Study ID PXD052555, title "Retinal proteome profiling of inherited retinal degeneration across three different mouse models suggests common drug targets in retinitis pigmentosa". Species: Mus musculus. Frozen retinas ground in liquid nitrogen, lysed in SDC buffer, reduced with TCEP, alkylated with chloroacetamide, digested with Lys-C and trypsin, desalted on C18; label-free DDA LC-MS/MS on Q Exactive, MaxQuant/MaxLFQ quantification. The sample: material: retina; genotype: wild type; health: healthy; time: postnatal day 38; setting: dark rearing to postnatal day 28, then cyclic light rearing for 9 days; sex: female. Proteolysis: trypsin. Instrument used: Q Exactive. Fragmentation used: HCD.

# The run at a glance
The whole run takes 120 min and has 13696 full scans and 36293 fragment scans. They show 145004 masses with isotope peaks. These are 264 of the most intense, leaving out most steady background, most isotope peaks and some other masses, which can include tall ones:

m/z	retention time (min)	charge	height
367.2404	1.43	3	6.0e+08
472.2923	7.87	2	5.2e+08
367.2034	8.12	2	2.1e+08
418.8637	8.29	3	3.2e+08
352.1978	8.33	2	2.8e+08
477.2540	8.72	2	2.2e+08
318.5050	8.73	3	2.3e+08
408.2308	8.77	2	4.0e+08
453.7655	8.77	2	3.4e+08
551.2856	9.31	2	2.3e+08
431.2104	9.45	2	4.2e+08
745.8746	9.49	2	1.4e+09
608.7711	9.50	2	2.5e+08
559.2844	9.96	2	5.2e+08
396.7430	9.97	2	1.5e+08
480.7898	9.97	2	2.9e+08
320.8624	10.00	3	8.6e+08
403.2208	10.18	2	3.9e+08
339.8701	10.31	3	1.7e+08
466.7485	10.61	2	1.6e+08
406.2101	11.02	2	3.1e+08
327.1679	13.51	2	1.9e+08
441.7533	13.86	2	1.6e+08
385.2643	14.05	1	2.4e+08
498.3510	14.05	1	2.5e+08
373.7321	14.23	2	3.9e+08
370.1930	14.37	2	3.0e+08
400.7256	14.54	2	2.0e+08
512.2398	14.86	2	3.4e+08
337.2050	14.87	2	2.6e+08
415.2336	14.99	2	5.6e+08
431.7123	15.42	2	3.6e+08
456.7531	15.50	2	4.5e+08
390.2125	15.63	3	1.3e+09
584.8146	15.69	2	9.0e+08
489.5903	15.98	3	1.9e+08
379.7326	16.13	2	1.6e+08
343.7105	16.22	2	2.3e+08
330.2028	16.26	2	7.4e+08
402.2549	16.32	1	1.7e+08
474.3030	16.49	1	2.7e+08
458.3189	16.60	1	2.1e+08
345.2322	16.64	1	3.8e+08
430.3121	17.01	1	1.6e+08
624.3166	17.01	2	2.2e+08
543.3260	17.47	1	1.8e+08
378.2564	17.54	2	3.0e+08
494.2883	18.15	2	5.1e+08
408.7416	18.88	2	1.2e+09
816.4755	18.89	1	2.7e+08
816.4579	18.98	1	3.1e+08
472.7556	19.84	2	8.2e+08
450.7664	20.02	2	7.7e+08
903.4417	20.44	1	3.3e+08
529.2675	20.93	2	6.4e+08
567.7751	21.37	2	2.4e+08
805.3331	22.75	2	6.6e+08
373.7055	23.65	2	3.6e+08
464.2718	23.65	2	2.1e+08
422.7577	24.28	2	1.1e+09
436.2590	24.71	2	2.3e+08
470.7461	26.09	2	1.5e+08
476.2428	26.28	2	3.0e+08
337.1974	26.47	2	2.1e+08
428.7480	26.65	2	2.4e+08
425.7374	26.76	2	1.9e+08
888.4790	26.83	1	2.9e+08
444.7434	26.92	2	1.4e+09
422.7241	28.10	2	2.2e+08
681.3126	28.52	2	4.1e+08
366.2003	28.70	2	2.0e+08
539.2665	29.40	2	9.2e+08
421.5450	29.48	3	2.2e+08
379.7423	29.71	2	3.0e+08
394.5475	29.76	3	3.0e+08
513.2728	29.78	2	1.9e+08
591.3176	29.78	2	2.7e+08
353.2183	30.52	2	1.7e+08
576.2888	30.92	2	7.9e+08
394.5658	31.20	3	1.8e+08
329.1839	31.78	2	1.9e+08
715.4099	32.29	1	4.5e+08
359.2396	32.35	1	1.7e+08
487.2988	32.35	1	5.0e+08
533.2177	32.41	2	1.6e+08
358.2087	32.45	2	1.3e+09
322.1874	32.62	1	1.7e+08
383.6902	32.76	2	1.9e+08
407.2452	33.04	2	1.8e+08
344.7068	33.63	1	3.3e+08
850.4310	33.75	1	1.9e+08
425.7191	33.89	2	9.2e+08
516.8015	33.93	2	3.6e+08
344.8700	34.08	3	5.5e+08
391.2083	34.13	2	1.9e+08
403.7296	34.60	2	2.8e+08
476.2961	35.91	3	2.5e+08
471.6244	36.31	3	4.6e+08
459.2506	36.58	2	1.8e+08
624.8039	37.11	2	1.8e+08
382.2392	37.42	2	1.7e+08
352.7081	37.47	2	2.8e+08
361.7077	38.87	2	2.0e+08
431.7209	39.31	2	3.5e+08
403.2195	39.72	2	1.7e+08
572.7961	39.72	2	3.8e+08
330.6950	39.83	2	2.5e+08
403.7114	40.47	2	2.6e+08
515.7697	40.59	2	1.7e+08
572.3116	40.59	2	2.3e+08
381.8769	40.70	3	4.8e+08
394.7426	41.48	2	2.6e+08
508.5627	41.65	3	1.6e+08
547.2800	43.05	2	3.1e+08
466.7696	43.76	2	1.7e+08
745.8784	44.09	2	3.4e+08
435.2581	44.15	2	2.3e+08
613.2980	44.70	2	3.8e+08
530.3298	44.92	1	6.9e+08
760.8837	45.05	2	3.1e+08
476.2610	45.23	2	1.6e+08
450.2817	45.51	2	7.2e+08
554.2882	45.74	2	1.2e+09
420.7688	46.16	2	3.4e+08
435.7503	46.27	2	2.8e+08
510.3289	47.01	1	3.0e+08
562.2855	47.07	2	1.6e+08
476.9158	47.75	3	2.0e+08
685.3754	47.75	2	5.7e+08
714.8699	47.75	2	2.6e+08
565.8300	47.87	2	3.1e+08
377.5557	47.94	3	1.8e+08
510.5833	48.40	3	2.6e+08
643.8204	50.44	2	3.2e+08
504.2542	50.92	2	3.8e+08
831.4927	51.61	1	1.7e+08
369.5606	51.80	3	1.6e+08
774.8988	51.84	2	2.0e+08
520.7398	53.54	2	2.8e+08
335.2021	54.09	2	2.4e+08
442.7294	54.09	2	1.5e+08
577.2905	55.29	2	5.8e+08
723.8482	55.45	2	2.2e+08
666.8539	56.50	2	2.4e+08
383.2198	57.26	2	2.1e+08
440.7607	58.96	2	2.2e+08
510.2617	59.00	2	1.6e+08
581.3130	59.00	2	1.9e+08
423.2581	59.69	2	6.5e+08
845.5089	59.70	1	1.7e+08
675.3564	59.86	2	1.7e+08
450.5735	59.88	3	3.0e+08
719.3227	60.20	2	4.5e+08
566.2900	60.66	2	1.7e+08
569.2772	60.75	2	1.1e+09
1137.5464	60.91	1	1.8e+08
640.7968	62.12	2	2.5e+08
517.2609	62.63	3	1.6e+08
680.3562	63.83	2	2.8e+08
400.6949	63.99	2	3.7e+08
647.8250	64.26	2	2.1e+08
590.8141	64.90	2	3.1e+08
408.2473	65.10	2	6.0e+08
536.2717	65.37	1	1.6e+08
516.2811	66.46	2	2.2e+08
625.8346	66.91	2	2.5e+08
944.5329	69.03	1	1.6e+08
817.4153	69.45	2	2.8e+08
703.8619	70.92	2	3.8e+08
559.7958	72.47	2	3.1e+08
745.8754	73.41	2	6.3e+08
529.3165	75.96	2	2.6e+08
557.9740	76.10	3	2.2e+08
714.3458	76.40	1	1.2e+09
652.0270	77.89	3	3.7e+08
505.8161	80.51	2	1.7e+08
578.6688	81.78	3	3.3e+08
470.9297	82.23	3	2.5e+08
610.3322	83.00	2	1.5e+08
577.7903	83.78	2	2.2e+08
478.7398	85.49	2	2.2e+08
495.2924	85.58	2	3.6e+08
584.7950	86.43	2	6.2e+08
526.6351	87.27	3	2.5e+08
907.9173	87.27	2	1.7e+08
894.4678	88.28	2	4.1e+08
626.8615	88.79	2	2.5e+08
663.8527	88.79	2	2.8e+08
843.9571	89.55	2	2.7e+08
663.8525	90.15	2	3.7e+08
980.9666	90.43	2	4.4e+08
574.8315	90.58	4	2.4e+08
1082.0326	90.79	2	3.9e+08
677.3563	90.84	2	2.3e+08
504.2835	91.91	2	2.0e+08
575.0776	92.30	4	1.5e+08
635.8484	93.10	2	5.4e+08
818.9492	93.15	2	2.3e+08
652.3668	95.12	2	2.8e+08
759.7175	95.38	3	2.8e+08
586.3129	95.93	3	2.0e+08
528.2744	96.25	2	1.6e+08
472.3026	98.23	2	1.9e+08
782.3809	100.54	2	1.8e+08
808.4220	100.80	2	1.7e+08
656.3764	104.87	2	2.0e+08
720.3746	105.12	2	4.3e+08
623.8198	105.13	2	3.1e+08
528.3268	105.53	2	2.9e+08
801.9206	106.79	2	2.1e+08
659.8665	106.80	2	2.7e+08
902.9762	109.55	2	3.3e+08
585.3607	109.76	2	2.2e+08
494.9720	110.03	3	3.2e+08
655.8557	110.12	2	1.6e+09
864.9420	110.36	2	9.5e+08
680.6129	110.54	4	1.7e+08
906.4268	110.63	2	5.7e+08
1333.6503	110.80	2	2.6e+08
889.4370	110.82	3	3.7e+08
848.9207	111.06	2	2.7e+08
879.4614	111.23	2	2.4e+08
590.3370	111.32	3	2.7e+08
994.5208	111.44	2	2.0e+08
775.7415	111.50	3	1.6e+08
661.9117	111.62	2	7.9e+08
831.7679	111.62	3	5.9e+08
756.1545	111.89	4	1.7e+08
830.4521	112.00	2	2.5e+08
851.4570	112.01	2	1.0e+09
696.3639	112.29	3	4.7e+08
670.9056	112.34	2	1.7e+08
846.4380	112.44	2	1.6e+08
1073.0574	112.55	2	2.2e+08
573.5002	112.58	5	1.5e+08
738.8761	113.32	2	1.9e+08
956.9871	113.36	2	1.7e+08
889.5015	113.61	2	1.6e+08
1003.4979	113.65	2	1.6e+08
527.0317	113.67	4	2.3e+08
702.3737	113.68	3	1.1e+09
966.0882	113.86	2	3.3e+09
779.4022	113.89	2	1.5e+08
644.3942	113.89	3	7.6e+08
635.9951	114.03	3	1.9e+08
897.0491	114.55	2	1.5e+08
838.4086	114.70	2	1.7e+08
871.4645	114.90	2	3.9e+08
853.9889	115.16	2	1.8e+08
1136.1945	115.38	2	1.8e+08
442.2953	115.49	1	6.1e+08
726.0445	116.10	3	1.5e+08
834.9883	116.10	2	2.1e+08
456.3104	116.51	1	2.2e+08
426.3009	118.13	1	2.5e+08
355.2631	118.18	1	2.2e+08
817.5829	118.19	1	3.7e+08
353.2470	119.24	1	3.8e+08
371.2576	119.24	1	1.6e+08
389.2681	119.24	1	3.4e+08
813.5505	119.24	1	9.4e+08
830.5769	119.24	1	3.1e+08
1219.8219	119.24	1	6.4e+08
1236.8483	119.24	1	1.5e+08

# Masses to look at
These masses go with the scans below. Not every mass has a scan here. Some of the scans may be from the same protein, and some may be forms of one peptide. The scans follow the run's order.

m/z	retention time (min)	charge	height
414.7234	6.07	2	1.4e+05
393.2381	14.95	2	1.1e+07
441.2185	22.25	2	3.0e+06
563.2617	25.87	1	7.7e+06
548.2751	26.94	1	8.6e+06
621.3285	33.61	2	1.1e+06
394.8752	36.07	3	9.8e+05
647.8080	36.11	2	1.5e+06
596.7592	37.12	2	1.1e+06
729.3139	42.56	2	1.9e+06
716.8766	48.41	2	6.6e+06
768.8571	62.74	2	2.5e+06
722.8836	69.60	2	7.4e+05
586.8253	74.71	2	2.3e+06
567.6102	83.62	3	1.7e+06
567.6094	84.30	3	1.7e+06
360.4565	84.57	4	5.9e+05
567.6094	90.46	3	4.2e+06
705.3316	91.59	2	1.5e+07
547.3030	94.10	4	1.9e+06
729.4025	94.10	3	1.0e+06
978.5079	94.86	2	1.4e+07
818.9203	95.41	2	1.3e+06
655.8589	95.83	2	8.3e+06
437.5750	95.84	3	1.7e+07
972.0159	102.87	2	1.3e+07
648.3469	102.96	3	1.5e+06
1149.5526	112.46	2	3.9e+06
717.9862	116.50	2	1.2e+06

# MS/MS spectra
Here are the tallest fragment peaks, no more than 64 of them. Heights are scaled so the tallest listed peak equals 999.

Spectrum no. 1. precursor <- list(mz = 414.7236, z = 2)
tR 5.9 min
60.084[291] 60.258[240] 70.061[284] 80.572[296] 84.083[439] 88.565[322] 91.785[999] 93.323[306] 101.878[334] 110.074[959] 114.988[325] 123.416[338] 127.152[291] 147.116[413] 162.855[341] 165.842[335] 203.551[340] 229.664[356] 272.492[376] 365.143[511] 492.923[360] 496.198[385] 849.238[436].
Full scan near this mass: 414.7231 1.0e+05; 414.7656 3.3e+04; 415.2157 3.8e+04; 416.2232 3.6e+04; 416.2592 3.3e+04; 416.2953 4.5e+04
Putative peptide: RPPLMASG
Match probability: 0.60
Alternatives: something else (0.40)
From: DNA-directed RNA polymerase I subunit RPA1 (Polr1a, O35134), if the peptide is right
Labelled peaks: 365.143 is y4

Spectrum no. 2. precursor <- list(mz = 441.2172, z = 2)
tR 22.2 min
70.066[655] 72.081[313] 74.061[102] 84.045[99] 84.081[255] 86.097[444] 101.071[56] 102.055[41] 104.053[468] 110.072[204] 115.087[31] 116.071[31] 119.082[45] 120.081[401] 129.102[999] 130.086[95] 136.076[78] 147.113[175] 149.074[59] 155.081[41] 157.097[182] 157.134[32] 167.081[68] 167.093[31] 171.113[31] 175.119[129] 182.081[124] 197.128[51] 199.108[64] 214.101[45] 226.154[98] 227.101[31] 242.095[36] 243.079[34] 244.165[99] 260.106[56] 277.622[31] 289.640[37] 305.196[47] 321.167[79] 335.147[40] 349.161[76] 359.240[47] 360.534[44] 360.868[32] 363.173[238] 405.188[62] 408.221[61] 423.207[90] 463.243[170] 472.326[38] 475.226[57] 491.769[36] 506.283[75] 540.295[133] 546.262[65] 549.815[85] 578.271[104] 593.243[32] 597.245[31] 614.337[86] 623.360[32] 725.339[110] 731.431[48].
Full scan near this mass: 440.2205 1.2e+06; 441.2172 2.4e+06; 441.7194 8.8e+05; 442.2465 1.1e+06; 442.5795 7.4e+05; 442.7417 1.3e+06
Putative peptide: GVFDC(cam)RK
Match probability: 0.95
From: ATP-dependent 6-phosphofructokinase, platelet type (Pfkp, Q9WUA3)
Labelled peaks: 129.102 is a2 | 120.081 is immonium F | 72.081 is immonium V | 84.081 is immonium K-17 | 363.173 is y5^2+ | 157.097 is b2 | 147.113 is y1 | 463.243 is y3 | 725.339 is y5 | 578.271 is y4 | 130.086 is y1-17 | 289.640 is y4^2+

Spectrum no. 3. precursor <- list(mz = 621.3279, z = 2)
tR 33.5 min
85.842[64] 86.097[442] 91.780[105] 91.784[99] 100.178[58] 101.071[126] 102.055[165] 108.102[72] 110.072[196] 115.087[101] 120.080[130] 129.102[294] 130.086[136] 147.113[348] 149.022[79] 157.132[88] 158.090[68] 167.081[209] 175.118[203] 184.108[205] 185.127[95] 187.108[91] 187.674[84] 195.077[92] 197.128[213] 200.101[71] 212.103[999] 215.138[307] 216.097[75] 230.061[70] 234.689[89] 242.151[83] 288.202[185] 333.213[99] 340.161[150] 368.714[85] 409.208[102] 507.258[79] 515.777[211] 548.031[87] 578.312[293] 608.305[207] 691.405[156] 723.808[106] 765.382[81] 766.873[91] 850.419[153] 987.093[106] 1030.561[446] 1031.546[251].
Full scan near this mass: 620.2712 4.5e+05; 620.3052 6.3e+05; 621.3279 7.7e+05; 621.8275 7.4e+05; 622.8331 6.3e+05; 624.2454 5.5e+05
Putative peptide: PNPNQISASSVK
Match probability: 0.85
Alternatives: something else (0.15)
From: Metastasis-associated protein MTA1 (Mta1, Q8K4B0)
Labelled peaks: 212.103 is b2 | 1030.561 is y10 | 86.097 is immonium L/I | 147.113 is y1 | 129.102 is y1-18 | 578.312 is y6 | 515.777 is y10^2+ | 184.108 is a2 | 691.405 is y7 | 340.161 is internal-PNQ | 130.086 is y1-17 | 101.071 is immonium Q | 333.213 is y3 | 195.077 is b2-17 | 187.108 is internal-SV | 242.151 is internal-QI | 507.258 is y10-17^2+

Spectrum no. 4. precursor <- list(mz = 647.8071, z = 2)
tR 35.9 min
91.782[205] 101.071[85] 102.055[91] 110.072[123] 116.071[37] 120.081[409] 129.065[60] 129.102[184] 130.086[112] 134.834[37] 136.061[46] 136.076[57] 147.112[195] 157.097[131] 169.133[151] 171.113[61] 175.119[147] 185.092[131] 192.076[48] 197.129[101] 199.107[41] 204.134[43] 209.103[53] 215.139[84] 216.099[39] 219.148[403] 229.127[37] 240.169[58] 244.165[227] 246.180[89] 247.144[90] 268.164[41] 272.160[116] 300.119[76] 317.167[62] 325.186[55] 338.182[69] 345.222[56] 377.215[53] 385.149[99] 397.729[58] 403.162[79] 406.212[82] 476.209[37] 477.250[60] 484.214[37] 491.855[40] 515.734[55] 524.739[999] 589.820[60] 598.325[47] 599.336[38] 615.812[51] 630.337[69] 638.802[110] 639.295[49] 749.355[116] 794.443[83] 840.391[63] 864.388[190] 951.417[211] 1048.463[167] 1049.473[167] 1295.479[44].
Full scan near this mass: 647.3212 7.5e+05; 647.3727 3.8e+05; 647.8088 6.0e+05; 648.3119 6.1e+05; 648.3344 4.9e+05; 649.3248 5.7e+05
Putative peptide: FVPSDGNTAC(cam)VK
Match probability: 0.99
From: Histone-lysine N-methyltransferase KMT5C (Kmt5c, Q6Q783)
Labelled peaks: 524.739 is y10^2+ | 120.081 is immonium F | 219.148 is a2 | 951.417 is y9 | 147.112 is y1 | 864.388 is y8 | 129.102 is y1-18 | 1049.473 is y10 13C | 1048.463 is y10 | 169.133 is internal-VP-28 | 185.092 is internal-PS | 157.097 is internal-PS-28 | 749.355 is y7 | 130.086 is y1-17 | 638.802 is precursor-18^2+ | 197.129 is internal-VP | 247.144 is b2 | 246.180 is y2 | 406.212 is y3 | 300.119 is internal-PSD | 477.250 is y4 | 515.734 is y10-18^2+ | 639.295 is precursor-17^2+ | 216.099 is internal-NT | 476.209 is y9^2+

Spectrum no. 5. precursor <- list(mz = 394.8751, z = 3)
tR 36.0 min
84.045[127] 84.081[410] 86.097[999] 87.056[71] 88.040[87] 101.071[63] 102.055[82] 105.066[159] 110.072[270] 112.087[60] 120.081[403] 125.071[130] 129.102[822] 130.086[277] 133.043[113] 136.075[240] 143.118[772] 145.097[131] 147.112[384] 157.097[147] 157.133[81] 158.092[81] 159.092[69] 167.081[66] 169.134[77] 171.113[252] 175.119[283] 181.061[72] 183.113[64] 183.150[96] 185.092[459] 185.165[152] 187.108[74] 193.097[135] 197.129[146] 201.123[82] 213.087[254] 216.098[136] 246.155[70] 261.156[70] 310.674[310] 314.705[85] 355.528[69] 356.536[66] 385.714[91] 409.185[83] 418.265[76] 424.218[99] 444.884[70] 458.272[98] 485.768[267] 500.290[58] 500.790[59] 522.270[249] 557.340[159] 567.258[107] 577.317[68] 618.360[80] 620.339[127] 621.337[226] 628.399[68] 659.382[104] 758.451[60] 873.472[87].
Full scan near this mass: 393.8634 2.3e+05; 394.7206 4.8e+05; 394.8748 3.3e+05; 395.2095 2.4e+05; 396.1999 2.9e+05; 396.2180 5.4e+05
Putative peptide: DPPDVLDRQK
Match probability: 0.99
From: Interleukin enhancer-binding factor 3 (Ilf3, Q9Z1X4) (or a close relative)
Labelled peaks: 86.097 is immonium L/I | 129.102 is y1-18 | 185.092 is a2 | 84.081 is immonium K-17 | 147.112 is y1 | 130.086 is y1-17 | 485.768 is y8^2+ | 213.087 is b2 | 84.045 is immonium Q-17 | 659.382 is y5 | 88.040 is a1 | 873.472 is y7 | 101.071 is immonium Q | 112.087 is immonium R-17 | 758.451 is y6

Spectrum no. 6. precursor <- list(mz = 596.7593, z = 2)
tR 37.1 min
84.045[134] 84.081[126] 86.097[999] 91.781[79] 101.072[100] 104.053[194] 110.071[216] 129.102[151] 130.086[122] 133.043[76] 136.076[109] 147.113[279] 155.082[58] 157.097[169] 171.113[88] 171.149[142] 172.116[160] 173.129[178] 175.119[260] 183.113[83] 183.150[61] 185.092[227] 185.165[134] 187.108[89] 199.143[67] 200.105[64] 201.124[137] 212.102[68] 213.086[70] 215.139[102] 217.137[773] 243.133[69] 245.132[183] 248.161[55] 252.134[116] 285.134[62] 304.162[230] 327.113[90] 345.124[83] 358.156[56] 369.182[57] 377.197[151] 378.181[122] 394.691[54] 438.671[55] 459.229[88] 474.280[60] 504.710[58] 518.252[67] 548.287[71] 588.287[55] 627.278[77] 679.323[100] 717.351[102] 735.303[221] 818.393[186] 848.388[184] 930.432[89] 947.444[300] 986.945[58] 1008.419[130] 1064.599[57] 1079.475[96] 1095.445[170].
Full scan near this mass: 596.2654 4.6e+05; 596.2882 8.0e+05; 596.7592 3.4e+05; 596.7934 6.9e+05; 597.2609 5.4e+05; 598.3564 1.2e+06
Putative peptide: PSC(cam)LNEDAMR
Match probability: 0.99
From: UPF0461 protein C5orf24 homolog (Q80X32)
Labelled peaks: 86.097 is immonium L/I | 175.119 is y1 | 185.092 is b2 | 735.303 is y6 | 104.053 is immonium M | 848.388 is y7 | 1095.445 is y9 | 157.097 is a2 | 377.197 is y3 | 84.045 is immonium E-18 | 1008.419 is y8 | 327.113 is b3-18 | 345.124 is b3 | 133.043 is immonium C(cam) | 504.710 is y8^2+

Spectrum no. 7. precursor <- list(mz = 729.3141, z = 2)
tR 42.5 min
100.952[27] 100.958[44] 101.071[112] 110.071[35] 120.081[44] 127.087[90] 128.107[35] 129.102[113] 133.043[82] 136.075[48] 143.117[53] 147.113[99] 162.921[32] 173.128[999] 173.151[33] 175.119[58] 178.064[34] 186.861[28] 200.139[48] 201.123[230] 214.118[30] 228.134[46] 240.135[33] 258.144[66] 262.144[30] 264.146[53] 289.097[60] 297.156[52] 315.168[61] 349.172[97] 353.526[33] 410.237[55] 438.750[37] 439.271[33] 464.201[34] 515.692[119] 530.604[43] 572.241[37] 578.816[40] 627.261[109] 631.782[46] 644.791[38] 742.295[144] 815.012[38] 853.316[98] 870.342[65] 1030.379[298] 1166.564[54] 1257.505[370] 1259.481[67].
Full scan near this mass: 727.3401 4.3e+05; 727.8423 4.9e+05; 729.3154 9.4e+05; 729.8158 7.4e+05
Putative peptide: TVGGIC(cam)QDYDSDK
Match probability: 0.99
From: Copine-6 (Cpne6, Q9Z140)
Labelled peaks: 173.128 is a2 | 1257.505 is y11 | 1030.379 is y8 | 201.123 is b2 | 742.295 is y6 | 515.692 is y8^2+ | 129.102 is y1-18 | 101.071 is immonium Q | 627.261 is y5 | 147.113 is y1 | 853.316 is y7-17 | 349.172 is y3 | 133.043 is immonium C(cam) | 258.144 is b3 | 870.342 is y7 | 315.168 is b4 | 289.097 is internal-C(cam)Q | 410.237 is b5-18 | 297.156 is b4-18 | 136.075 is immonium Y | 228.134 is internal-GGI | 572.241 is y9^2+ | 464.201 is y4 | 240.135 is b3-18 | 214.118 is internal-VGG | 262.144 is y2

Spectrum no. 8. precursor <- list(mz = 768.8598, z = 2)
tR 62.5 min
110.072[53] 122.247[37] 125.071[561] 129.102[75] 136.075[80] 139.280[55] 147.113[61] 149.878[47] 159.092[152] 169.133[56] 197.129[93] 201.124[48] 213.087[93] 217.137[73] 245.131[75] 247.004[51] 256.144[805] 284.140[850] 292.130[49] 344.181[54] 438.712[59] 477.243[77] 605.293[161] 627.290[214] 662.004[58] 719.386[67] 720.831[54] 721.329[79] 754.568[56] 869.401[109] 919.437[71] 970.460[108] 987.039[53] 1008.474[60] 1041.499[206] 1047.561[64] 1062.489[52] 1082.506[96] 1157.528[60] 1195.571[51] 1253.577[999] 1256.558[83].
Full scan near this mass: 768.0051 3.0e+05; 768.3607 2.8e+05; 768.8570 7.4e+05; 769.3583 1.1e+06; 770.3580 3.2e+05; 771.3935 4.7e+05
Putative peptide: PWPDATTYGAGSASR
Match probability: 0.90
From: Thyroid hormone receptor-associated protein 3 (Thrap3, Q569Z6)
Labelled peaks: 1253.577 is y13 | 284.140 is b2 | 256.144 is a2 | 627.290 is y13^2+ | 1041.499 is y11 | 605.293 is y7 | 159.092 is immonium W | 869.401 is y9 | 970.460 is y10 | 213.087 is internal-PD | 136.075 is immonium Y | 477.243 is y5 | 292.130 is internal-YGA

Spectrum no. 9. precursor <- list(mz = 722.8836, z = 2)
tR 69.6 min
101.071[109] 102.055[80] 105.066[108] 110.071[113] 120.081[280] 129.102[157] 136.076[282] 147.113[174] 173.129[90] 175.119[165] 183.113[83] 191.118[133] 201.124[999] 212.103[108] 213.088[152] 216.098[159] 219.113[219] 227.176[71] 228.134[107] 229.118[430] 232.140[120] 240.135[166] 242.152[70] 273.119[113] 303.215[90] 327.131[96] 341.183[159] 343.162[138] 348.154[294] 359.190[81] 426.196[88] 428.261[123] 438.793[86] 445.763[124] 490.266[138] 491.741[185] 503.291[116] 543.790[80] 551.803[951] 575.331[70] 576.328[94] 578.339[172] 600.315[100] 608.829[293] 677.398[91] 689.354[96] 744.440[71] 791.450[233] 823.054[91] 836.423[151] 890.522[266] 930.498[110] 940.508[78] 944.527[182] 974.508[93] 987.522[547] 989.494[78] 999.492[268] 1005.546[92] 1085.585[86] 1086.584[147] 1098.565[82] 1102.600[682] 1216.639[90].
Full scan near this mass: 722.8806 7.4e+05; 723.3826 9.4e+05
Putative peptide: DLNPDVNVFQRK
Match probability: 0.99
From: V-type proton ATPase 116 kDa subunit a 1 (Atp6v0a1, Q9Z1G4)
Labelled peaks: 201.124 is a2 | 551.803 is y9^2+ | 1102.600 is y9 | 987.522 is y8-18 | 229.118 is b2 | 608.829 is y10^2+ | 120.081 is immonium F | 890.522 is y7 | 791.450 is y6 | 147.113 is y1 | 578.339 is y4 | 129.102 is y1-18 | 213.088 is internal-PD | 343.162 is b3 | 445.763 is y7^2+ | 101.071 is immonium Q | 212.103 is internal-NP | 228.134 is internal-LN | 600.315 is y10-17^2+ | 327.131 is internal-NPD | 1005.546 is y8 | 303.215 is y2 | 1216.639 is y10 | 426.196 is internal-NPDV | 1085.585 is y9-17
Apparently also in the isolation window: FAEVYFAQSQQK (2+, m/z 723.36): 219.113 is b2 | 348.154 is b3 | 689.354 is y6 | 836.423 is y7 | 999.492 is y8

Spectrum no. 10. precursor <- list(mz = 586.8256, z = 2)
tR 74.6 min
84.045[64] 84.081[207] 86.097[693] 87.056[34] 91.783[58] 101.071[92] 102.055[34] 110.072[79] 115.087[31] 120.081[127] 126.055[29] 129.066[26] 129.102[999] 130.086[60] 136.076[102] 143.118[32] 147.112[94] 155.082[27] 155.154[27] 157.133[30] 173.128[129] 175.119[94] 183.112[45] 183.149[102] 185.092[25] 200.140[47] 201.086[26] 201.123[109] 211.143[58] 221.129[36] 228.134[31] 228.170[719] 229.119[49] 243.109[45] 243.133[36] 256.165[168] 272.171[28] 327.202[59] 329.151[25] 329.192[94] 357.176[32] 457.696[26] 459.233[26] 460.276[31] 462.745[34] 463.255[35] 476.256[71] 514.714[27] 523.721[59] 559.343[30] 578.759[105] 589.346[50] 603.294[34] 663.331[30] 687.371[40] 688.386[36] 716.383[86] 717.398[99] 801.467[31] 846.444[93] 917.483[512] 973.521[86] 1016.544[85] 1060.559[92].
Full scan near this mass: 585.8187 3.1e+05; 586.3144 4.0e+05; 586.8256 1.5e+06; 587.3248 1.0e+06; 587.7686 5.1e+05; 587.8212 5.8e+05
Putative peptide: (cam)-VVAEQLFGPR
Match probability: 0.85
Alternatives: something else (0.15)
From: Retinaldehyde-binding protein 1 (Rlbp1, Q9Z275)
Labelled peaks: 129.102 is a1 | 228.170 is a2 | 86.097 is immonium L/I | 917.483 is y8 | 256.165 is b2 | 120.081 is immonium F | 717.398 is y6 | 329.192 is y3 | 175.119 is y1 | 846.444 is y7 | 101.071 is immonium Q | 1016.544 is y9 | 476.256 is y4 | 84.045 is immonium E-18 | 327.202 is b3 | 589.346 is y5 | 102.055 is immonium E | 272.171 is y2 | 155.082 is internal-GP | 459.233 is y4-17 | 201.086 is internal-AE

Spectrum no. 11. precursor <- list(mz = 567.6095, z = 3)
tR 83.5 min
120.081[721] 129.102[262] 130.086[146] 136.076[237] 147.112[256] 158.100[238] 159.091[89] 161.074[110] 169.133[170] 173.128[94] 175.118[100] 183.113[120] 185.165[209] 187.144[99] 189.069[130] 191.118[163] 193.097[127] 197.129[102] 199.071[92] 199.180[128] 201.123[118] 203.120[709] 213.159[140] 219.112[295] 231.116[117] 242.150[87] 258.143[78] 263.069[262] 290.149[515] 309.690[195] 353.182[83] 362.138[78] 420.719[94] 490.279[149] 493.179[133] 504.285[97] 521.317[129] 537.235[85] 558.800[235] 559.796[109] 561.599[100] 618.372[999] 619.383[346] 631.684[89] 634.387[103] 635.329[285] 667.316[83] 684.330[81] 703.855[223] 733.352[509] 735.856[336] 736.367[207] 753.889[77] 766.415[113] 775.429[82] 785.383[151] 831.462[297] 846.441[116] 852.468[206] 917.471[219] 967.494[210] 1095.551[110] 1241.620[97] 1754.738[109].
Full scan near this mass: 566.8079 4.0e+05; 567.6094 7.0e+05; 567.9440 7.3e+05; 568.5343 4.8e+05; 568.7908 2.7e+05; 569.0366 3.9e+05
Putative peptide: MVDM(ox)LQDSFPARFK
Match probability: 0.99
From: Retinaldehyde-binding protein 1 (Rlbp1, Q9Z275)
Labelled peaks: 618.372 is y5 | 120.081 is immonium F | 203.120 is a2 | 735.856 is y12^2+ | 129.102 is y1-18 | 147.112 is y1 | 703.855 is y12-64^2+ | 967.494 is y8 | 852.468 is y7 | 309.690 is y5^2+ | 785.383 is y13^2+ | 130.086 is y1-17 | 493.179 is b4 | 521.317 is y4 | 231.116 is b2 | 1095.551 is y9 | 561.599 is precursor-18^3+ | 504.285 is y4-17 | 362.138 is internal-VDM(ox)

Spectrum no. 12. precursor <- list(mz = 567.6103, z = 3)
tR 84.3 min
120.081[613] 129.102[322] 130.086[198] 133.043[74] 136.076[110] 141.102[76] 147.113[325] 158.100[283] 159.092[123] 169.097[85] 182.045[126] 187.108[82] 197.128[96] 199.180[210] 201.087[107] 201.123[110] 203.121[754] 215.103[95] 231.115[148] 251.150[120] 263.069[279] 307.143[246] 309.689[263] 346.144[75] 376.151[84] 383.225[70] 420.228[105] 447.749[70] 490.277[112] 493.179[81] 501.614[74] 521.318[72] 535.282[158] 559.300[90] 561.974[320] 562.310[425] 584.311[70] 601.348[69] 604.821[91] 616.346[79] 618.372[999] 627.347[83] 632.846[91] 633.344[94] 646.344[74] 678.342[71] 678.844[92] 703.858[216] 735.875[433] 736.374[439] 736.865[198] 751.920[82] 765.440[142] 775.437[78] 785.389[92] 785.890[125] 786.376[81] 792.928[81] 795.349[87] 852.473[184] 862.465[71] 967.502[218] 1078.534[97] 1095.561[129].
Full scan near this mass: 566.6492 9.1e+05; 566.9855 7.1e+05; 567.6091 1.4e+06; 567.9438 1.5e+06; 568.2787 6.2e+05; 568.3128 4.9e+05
The same precursor as scan 11. Recurring here: that scan's y1, y4, y5, y5^2+, y7, y8, y9 and y13^2+.
Putative peptide: MVDM(ox)LQDSFPARFK
Match probability: 0.99
From: Retinaldehyde-binding protein 1 (Rlbp1, Q9Z275)
Labelled peaks: 618.372 is y5 | 203.121 is a2 | 120.081 is immonium F | 147.113 is y1 | 129.102 is y1-18 | 263.069 is internal-DM(ox) | 309.689 is y5^2+ | 967.502 is y8 | 130.086 is y1-17 | 852.473 is y7 | 231.115 is b2 | 765.440 is y6 | 1095.561 is y9 | 785.890 is y13^2+ 13C | 1078.534 is y9-17 | 215.103 is internal-VD | 678.844 is y11^2+ 13C | 785.389 is y13^2+ | 604.821 is y10^2+ | 169.097 is internal-PA | 376.151 is internal-DM(ox)L | 187.108 is internal-VD-28 | 493.179 is b4 | 141.102 is internal-PA-28 | 346.144 is b3 | 646.344 is y11-64^2+ | 521.318 is y4 | 678.342 is y11^2+ | 383.225 is y6^2+ | 601.348 is y5-17

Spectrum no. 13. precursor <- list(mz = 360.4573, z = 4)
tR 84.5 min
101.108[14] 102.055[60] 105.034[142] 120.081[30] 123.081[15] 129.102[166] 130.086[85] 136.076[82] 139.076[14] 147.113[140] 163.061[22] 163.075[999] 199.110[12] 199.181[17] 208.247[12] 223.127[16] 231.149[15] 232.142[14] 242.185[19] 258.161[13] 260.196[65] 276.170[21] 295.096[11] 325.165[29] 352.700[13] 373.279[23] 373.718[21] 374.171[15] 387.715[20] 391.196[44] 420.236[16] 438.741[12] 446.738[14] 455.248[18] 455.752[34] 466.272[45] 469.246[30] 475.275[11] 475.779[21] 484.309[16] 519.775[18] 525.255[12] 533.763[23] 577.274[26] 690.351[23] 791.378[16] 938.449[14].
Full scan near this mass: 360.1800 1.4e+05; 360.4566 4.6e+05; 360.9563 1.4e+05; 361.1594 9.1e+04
Putative peptide: KFDVGRAYELLK
Match probability: 0.99
From: Retinaldehyde-binding protein 1 (Rlbp1, Q9Z275)
Labelled peaks: 129.102 is y1-18 | 147.113 is y1 | 130.086 is y1-17 | 136.076 is immonium Y | 260.196 is y2 | 102.055 is immonium E | 466.272 is y8-18^2+ | 391.196 is b3 | 469.246 is b8^2+ | 120.081 is immonium F | 373.279 is y3 | 533.763 is b9^2+ | 276.170 is b2 | 387.715 is b7^2+ | 242.185 is y2-18 | 484.309 is y4-18 | 374.171 is b3-17 | 101.108 is a1 | 258.161 is b2-18 | 525.255 is b9-17^2+ | 475.275 is y8^2+

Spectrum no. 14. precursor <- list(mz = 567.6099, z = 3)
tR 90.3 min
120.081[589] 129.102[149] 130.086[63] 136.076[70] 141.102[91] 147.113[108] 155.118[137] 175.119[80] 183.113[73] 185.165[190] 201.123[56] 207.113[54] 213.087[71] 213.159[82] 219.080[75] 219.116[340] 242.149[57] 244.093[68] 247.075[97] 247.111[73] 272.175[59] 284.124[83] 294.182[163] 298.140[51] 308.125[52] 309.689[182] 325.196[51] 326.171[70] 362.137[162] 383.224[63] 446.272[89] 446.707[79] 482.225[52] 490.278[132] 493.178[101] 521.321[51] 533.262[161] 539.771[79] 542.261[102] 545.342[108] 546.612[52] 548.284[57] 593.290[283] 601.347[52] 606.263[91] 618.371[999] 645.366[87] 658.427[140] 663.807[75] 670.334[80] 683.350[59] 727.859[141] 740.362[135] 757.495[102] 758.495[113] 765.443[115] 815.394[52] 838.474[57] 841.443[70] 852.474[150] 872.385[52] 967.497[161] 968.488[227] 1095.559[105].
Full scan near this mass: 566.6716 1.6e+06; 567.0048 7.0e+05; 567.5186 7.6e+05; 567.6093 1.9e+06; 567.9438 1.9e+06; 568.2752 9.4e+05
Same precursor as scan 11, but 7 min later. A modification may sit on another residue here, which would move the fragments between the two sites. Recurring here: scan 11's b4, y1, y4, y5, y5^2+, y7, y8 and y9.
Putative peptide: M(ox)VDMLQDSFPARFK
Match probability: 0.99
From: Retinaldehyde-binding protein 1 (Rlbp1, Q9Z275)
Labelled peaks: 618.371 is y5 | 120.081 is immonium F | 219.116 is a2 | 309.689 is y5^2+ | 294.182 is y2 | 362.137 is b3 | 967.497 is y8 | 852.474 is y7 | 129.102 is y1-18 | 727.859 is y12^2+ | 765.443 is y6 | 147.113 is y1 | 1095.559 is y9 | 542.261 is b5-64 | 493.178 is b4 | 247.075 is internal-DM | 606.263 is b5 | 539.771 is y9-17^2+ | 219.080 is internal-DM-28 | 183.113 is b2-64 | 247.111 is b2 | 244.093 is internal-QD | 130.086 is y1-17 | 383.224 is y6^2+ | 242.149 is internal-LQ | 548.284 is y9^2+ | 601.347 is y5-17 | 872.385 is b8-64 | 325.196 is internal-PAR | 298.140 is b3-64 | 521.321 is y4

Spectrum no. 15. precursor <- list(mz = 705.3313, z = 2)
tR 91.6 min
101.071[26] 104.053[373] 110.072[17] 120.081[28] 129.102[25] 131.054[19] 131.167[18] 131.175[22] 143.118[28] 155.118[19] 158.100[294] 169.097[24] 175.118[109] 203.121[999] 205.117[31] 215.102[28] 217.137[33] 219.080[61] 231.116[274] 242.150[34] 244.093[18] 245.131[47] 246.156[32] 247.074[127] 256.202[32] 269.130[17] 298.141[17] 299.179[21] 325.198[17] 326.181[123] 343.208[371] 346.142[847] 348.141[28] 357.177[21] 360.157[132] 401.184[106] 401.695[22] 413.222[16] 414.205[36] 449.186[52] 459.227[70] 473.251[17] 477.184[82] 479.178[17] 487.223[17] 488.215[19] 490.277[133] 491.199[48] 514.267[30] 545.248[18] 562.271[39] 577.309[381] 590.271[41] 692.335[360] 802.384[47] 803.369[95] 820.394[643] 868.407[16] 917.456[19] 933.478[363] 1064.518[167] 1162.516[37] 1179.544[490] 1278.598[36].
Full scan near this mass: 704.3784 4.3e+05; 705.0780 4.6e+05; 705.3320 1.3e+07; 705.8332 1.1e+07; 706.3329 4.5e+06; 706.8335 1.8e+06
Putative peptide: MVDMLQDSFPAR
Match probability: 0.99
From: Retinaldehyde-binding protein 1 (Rlbp1, Q9Z275)
Labelled peaks: 203.121 is a2 | 346.142 is b3 | 820.394 is y7 | 1179.544 is y10 | 577.309 is y5 | 104.053 is immonium M | 343.208 is y3 | 933.478 is y8 | 692.335 is y6 | 231.116 is b2 | 1064.518 is y9 | 490.277 is y4 | 360.157 is internal-DML | 247.074 is internal-DM | 326.181 is y3-17 | 175.118 is y1 | 803.369 is y7-17 | 477.184 is b4 | 459.227 is internal-VDML | 219.080 is internal-DM-28 | 449.186 is a4 | 245.131 is internal-ML | 802.384 is y7-18 | 590.271 is b5 | 562.271 is a5 | 1162.516 is y10-17 | 242.150 is internal-LQ | 217.137 is internal-ML-28 | 246.156 is y2 | 120.081 is immonium F | 215.102 is internal-VD | 101.071 is immonium Q | 169.097 is internal-PA | 401.695 is y7-18^2+ | 357.177 is internal-LQD | 488.215 is internal-DMLQ | 244.093 is internal-QD | 325.198 is y3-18 | 473.251 is y4-17

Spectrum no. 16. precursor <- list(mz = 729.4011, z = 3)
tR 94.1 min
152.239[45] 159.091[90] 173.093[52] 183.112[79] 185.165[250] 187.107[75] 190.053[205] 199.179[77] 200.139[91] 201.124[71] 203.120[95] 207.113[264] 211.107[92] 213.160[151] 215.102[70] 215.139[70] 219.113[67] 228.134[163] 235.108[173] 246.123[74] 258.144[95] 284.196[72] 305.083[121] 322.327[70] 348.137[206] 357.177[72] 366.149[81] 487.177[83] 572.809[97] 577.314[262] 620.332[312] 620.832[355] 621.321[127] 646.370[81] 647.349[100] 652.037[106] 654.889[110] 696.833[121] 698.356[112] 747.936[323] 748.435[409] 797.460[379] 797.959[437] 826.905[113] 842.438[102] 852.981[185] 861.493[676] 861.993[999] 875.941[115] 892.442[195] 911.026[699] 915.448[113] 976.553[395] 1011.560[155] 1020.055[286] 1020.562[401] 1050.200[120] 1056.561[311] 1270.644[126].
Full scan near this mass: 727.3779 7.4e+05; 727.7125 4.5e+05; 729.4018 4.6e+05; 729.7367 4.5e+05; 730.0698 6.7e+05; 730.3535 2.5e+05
Putative peptide: FSMVQVWPVRQVRPVTEK
Match probability: 0.90
From: V-type proton ATPase catalytic subunit A (Atp6v1a, P50516)
Labelled peaks: 861.993 is y14^2+ 13C | 911.026 is y15^2+ | 861.493 is y14^2+ | 797.959 is y13^2+ 13C | 748.435 is y12^2+ 13C | 1020.562 is b17^2+ | 976.553 is y16^2+ | 797.460 is y13^2+ | 747.936 is y12^2+ | 1020.055 is y17^2+ | 207.113 is a2 | 348.137 is b3-18 | 852.981 is y14-17^2+ | 235.108 is b2 | 228.134 is internal-VQ | 1011.560 is b17-18^2+ | 654.889 is y11^2+ | 258.144 is y2-18 | 200.139 is internal-VQ-28 | 159.091 is immonium W | 366.149 is b3 | 646.370 is y11-17^2+ | 183.112 is internal-VT-18 | 201.124 is internal-VT

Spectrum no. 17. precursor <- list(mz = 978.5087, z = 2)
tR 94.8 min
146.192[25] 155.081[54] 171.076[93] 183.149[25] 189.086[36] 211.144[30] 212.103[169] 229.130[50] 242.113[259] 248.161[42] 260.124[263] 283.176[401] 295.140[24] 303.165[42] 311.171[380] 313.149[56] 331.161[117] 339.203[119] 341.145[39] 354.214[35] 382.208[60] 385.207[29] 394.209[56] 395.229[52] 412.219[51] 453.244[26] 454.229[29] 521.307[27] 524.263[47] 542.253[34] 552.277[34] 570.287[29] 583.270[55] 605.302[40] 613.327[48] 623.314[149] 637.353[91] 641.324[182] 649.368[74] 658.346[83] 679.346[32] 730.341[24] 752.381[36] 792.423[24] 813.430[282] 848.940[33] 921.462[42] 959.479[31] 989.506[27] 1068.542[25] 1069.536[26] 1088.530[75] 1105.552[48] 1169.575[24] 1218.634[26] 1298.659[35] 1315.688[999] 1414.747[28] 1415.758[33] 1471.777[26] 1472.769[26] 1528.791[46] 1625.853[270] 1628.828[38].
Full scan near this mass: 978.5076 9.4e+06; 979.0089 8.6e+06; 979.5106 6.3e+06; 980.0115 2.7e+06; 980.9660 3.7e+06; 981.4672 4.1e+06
Putative peptide: TSAAPGGVPLQPQDLEFTK
Match probability: 0.99
From: Cytochrome b-c1 complex subunit 2, mitochondrial (Uqcrc2, Q9DB77)
Labelled peaks: 1315.688 is y11 | 311.171 is internal-PGGV | 813.430 is y15^2+ | 1625.853 is y15 | 260.124 is b3 | 242.113 is b3-18 | 641.324 is b8 | 212.103 is internal-PGG | 623.314 is b8-18 | 339.203 is internal-PLQ | 331.161 is b4 | 171.076 is b2-18 | 637.353 is y5 | 658.346 is y11^2+ | 1088.530 is y9-17 | 313.149 is b4-18 | 583.270 is internal-PQDLE | 155.081 is internal-PG | 395.229 is y3 | 613.327 is a8 | 1105.552 is y9 | 1528.791 is y14 | 303.165 is a4 | 248.161 is y2 | 341.145 is internal-PQD | 752.381 is y6 | 189.086 is b2 | 1298.659 is y11-17 | 542.253 is b7 | 1415.758 is y12 13C | 848.940 is y16^2+ | 959.479 is y8-18 | 211.144 is internal-PL | 454.229 is internal-PQDL | 1414.747 is y12 | 521.307 is internal-PGGVPL | 1472.769 is y13 13C | 1218.634 is y10 | 1471.777 is y13 | 183.149 is internal-PL-28 | 730.341 is internal-PQDLEF

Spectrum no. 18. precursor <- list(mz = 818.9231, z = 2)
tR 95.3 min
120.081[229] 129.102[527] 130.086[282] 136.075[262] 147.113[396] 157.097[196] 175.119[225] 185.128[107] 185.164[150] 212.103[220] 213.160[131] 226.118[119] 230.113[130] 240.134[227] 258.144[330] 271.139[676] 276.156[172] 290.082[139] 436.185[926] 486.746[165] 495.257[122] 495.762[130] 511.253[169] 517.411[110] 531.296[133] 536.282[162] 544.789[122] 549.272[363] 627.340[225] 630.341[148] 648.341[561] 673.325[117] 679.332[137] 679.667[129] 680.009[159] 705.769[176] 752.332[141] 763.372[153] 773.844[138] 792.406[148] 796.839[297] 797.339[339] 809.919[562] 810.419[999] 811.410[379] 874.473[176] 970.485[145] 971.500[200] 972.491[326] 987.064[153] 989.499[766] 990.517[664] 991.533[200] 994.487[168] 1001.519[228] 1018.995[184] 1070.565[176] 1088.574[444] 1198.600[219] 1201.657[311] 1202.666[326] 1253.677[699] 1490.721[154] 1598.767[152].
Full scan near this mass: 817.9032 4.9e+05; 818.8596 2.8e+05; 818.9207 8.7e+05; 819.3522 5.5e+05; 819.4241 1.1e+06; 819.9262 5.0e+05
Putative peptide: QTFERLVDVIC(cam)EK
Match probability: 0.99
From: Ras-related protein Rab-3A (Rab3a, P63011)
Labelled peaks: 810.419 is precursor-17^2+ | 436.185 is y3 | 989.499 is b8 | 809.919 is precursor-18^2+ | 648.341 is y5 | 129.102 is y1-18 | 1088.574 is b9 | 147.113 is y1 | 549.272 is y4 | 258.144 is y2-18 | 1202.666 is b10 13C | 972.491 is b8-17 | 1201.657 is b10 | 130.086 is y1-17 | 120.081 is immonium F | 212.103 is b2-18 | 971.500 is b8-18 | 874.473 is b7 | 1070.565 is b9-18 | 276.156 is y2 | 486.746 is b8-17^2+ | 536.282 is b9-17^2+ | 1490.721 is b12 | 763.372 is y6 | 185.164 is internal-LV-28 | 290.082 is internal-C(cam)E | 213.160 is internal-LV | 230.113 is b2 | 495.762 is b8^2+ 13C | 495.257 is b8^2+ | 544.789 is b9^2+

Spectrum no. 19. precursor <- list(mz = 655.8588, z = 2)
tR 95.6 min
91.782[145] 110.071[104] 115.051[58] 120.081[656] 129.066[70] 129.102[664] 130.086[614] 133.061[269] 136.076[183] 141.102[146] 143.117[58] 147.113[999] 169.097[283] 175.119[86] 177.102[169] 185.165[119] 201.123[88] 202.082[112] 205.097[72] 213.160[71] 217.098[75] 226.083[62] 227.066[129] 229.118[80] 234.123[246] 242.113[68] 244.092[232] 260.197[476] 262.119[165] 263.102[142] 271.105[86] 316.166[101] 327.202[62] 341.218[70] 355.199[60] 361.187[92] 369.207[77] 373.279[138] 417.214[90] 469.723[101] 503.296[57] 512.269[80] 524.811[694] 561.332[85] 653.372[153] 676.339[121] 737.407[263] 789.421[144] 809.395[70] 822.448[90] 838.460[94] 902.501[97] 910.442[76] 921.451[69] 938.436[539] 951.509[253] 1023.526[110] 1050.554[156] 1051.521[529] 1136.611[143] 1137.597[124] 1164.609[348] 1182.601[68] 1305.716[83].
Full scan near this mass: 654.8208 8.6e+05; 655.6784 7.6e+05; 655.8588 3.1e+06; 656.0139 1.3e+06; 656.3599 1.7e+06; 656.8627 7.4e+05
Compared with scan 13, the neutral mass is about 128.10 Da lighter. The peaks in common include scan 13's y1, y2 and y3. Shifted by that mass, divided by the ion's charge: that scan's b3 to 263.102 (b2 here), b9^2+ to 469.723 (b8^2+ here).
Putative peptide: FDVGRAYELLK
Match probability: 0.99
From: Retinaldehyde-binding protein 1 (Rlbp1, Q9Z275)
Labelled peaks: 147.113 is y1 | 524.811 is y9^2+ | 129.102 is y1-18 | 120.081 is immonium F | 130.086 is y1-17 | 938.436 is b8 | 1051.521 is b9 | 260.197 is y2 | 1164.609 is b10 | 136.076 is immonium Y | 1136.611 is a10 | 263.102 is b2 | 373.279 is y3 | 1023.526 is a9 | 469.723 is b8^2+ | 910.442 is a8 | 809.395 is b7

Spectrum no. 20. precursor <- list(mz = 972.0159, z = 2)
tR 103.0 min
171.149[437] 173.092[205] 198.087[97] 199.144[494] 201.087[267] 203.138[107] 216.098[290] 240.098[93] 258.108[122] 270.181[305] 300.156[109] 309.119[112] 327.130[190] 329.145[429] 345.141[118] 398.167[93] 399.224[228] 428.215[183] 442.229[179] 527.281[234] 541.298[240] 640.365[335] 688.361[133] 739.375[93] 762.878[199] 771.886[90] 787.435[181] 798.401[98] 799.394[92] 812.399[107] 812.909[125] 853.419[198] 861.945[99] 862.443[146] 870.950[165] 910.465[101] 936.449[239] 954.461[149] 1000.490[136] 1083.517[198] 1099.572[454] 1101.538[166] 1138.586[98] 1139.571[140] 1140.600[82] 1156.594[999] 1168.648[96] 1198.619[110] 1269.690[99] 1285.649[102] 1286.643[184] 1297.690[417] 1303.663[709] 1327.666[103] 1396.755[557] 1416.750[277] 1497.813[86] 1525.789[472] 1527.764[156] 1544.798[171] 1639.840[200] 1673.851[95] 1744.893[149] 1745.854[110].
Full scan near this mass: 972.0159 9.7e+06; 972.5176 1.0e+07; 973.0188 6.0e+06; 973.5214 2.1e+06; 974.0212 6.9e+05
Putative peptide: VVAEQLFGPRAEVENTAL
Match probability: 0.99
From: Retinaldehyde-binding protein 1 (Rlbp1, Q9Z275)
Labelled peaks: 1156.594 is y11 | 1303.663 is y12 | 1396.755 is b13 | 199.144 is b2 | 1525.789 is b14 | 1099.572 is y10 | 171.149 is a2 | 329.145 is internal-AEQ | 1297.690 is b12 | 640.365 is b6 | 270.181 is b3 | 216.098 is internal-NT | 1416.750 is y13 | 201.087 is internal-AE | 527.281 is b5 | 399.224 is b4 | 173.092 is internal-TA | 1639.840 is b15 | 327.130 is internal-ENT-18 | 1286.643 is y12-17 | 428.215 is internal-VAEQ | 787.435 is b7 | 442.229 is internal-AEQL | 1544.798 is y14 | 870.950 is b16^2+ | 1744.893 is y16 | 862.443 is b16-17^2+ | 1139.571 is y11-17 | 258.108 is internal-EQ | 345.141 is internal-ENT | 300.156 is internal-VAE | 203.138 is y2 | 1285.649 is y12-18 | 1269.690 is a12 | 861.945 is b16-18^2+ | 1138.586 is y11-18 | 198.087 is internal-NT-18 | 1168.648 is b11 | 1673.851 is y15 | 240.098 is internal-EQ-18 | 1497.813 is a14

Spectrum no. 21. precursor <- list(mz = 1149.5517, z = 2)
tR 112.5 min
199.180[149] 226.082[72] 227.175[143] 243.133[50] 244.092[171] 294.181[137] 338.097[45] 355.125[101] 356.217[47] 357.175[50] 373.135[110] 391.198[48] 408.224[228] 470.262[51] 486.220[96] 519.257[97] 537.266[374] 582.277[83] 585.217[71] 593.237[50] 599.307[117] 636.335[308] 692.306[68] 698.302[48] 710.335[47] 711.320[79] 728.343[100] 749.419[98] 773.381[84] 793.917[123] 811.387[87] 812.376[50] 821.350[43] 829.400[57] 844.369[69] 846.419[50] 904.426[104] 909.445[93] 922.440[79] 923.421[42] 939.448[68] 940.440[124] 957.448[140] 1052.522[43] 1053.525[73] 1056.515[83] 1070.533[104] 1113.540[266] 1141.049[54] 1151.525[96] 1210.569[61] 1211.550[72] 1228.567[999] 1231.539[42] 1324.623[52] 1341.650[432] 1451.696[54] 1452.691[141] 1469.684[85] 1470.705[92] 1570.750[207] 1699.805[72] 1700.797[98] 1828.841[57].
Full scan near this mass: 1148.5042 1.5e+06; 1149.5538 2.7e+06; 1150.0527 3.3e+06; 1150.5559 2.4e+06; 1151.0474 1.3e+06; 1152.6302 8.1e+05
Putative peptide: LLENEETQIN(deam)GFC(cam)IVENFK
Match probability: 0.99
From: Retinaldehyde-binding protein 1 (Rlbp1, Q9Z275)
Labelled peaks: 1228.567 is y10 | 1341.650 is y11 | 537.266 is y4 | 636.335 is y5 | 1113.540 is y9 | 408.224 is y3 | 1570.750 is y13 | 244.092 is internal-EN | 199.180 is a2 | 227.175 is b2 | 1452.691 is y12-17 | 957.448 is b8 | 294.181 is y2 | 599.307 is b5 | 373.135 is internal-ENE | 1070.533 is b9 | 355.125 is internal-ENE-18 | 728.343 is b6 | 749.419 is y6 | 1700.797 is y14 13C | 519.257 is y4-18 | 486.220 is internal-LENE | 909.445 is y7 | 811.387 is b7-18 | 1056.515 is y8 | 582.277 is b5-17 | 711.320 is b6-17 | 226.082 is internal-EN-18 | 1699.805 is y14 | 1211.550 is y10-17 | 939.448 is b8-18 | 1210.569 is y10-18 | 829.400 is b7 | 1828.841 is y15 | 1451.696 is y12-18 | 1141.049 is precursor-17^2+ | 1324.623 is y11-17 | 470.262 is b4 | 243.133 is internal-LE | 357.175 is internal-LEN | 812.376 is b7-17 | 391.198 is y3-17 | 710.335 is b6-18 | 356.217 is b3 | 1052.522 is b9-18

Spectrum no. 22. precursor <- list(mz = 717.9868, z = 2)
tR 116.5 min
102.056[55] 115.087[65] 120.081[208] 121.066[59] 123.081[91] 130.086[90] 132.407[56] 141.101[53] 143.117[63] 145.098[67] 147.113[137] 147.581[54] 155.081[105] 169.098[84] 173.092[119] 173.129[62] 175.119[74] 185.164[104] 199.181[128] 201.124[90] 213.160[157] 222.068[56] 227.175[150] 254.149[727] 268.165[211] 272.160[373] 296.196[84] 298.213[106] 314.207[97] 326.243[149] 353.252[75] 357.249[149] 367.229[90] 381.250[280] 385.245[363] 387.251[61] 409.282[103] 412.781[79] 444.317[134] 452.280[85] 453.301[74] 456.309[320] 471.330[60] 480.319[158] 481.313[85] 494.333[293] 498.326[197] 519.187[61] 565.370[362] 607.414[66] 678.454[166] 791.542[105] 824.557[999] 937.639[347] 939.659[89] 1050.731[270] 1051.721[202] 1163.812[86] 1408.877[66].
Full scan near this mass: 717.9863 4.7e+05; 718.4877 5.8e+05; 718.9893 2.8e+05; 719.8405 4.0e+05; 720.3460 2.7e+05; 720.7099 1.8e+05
Putative peptide: ATVLLLPAVIIAIK
Match probability: 0.99
From: Prominin-1 (Prom1, O54990)
Labelled peaks: 824.557 is y8 | 254.149 is b3-18 | 272.160 is b3 | 385.245 is b4 | 565.370 is internal-PAVIIA | 937.639 is y9 | 494.333 is internal-PAVII | 381.250 is internal-LPAV | 1050.731 is y10 | 268.165 is internal-PAV | 498.326 is b5 | 480.319 is b5-18 | 213.160 is internal-VL | 227.175 is internal-LL | 357.249 is a4 | 326.243 is internal-VLL | 147.113 is y1 | 444.317 is y4 | 199.181 is internal-LL-28 | 173.092 is b2 | 298.213 is internal-IIA | 155.081 is b2-18 | 185.164 is internal-VL-28 | 314.207 is y3-17 | 130.086 is y1-17 | 201.124 is internal-TV | 367.229 is b4-18 | 1163.812 is y11 | 169.098 is internal-PA | 412.781 is y8^2+ | 145.098 is a2 | 173.129 is internal-TV-28 | 141.101 is internal-PA-28

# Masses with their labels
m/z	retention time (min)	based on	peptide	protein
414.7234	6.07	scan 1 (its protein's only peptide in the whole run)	RPPLMASG (uncertain)	Polr1a, if the peptide is right (rests on one peptide)
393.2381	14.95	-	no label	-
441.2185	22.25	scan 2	GVFDC(cam)RK	Pfkp
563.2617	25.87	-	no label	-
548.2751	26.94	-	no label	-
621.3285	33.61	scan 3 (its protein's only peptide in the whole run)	PNPNQISASSVK	Mta1 (rests on one peptide)
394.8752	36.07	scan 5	DPPDVLDRQK	Ilf3 (or a close relative)
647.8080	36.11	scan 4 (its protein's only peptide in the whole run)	FVPSDGNTAC(cam)VK	Kmt5c (rests on one peptide)
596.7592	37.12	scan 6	PSC(cam)LNEDAMR	UPF0461 protein C5orf24 homolog (Q80X32)
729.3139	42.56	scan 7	TVGGIC(cam)QDYDSDK	Cpne6
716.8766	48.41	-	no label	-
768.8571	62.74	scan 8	PWPDATTYGAGSASR	Thrap3
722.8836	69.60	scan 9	DLNPDVNVFQRK	Atp6v0a1
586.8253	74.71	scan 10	(cam)-VVAEQLFGPR	Rlbp1
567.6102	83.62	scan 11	MVDM(ox)LQDSFPARFK	Rlbp1
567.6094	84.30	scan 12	MVDM(ox)LQDSFPARFK	Rlbp1
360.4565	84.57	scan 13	KFDVGRAYELLK	Rlbp1
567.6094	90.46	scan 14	M(ox)VDMLQDSFPARFK	Rlbp1
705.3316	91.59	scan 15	MVDMLQDSFPAR	Rlbp1
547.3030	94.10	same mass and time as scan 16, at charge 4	FSMVQVWPVRQVRPVTEK	Atp6v1a
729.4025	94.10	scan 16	FSMVQVWPVRQVRPVTEK	Atp6v1a
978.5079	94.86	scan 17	TSAAPGGVPLQPQDLEFTK	Uqcrc2
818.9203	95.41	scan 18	QTFERLVDVIC(cam)EK	Rab3a
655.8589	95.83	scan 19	FDVGRAYELLK	Rlbp1
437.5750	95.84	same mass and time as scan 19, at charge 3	FDVGRAYELLK	Rlbp1
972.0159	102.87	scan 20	VVAEQLFGPRAEVENTAL	Rlbp1
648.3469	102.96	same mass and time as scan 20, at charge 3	VVAEQLFGPRAEVENTAL	Rlbp1
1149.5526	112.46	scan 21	LLENEETQIN(deam)GFC(cam)IVENFK	Rlbp1
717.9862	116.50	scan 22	ATVLLLPAVIIAIK	Prom1

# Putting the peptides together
- Scans 10, 11, 12, 13, 14, 15, 19, 20 and 21: 7 peptides of Retinaldehyde-binding protein 1 (Rlbp1, Q9Z275). These scans cover residues 104-115, 187-205, 223-236 and 300-317 of its 317 residues.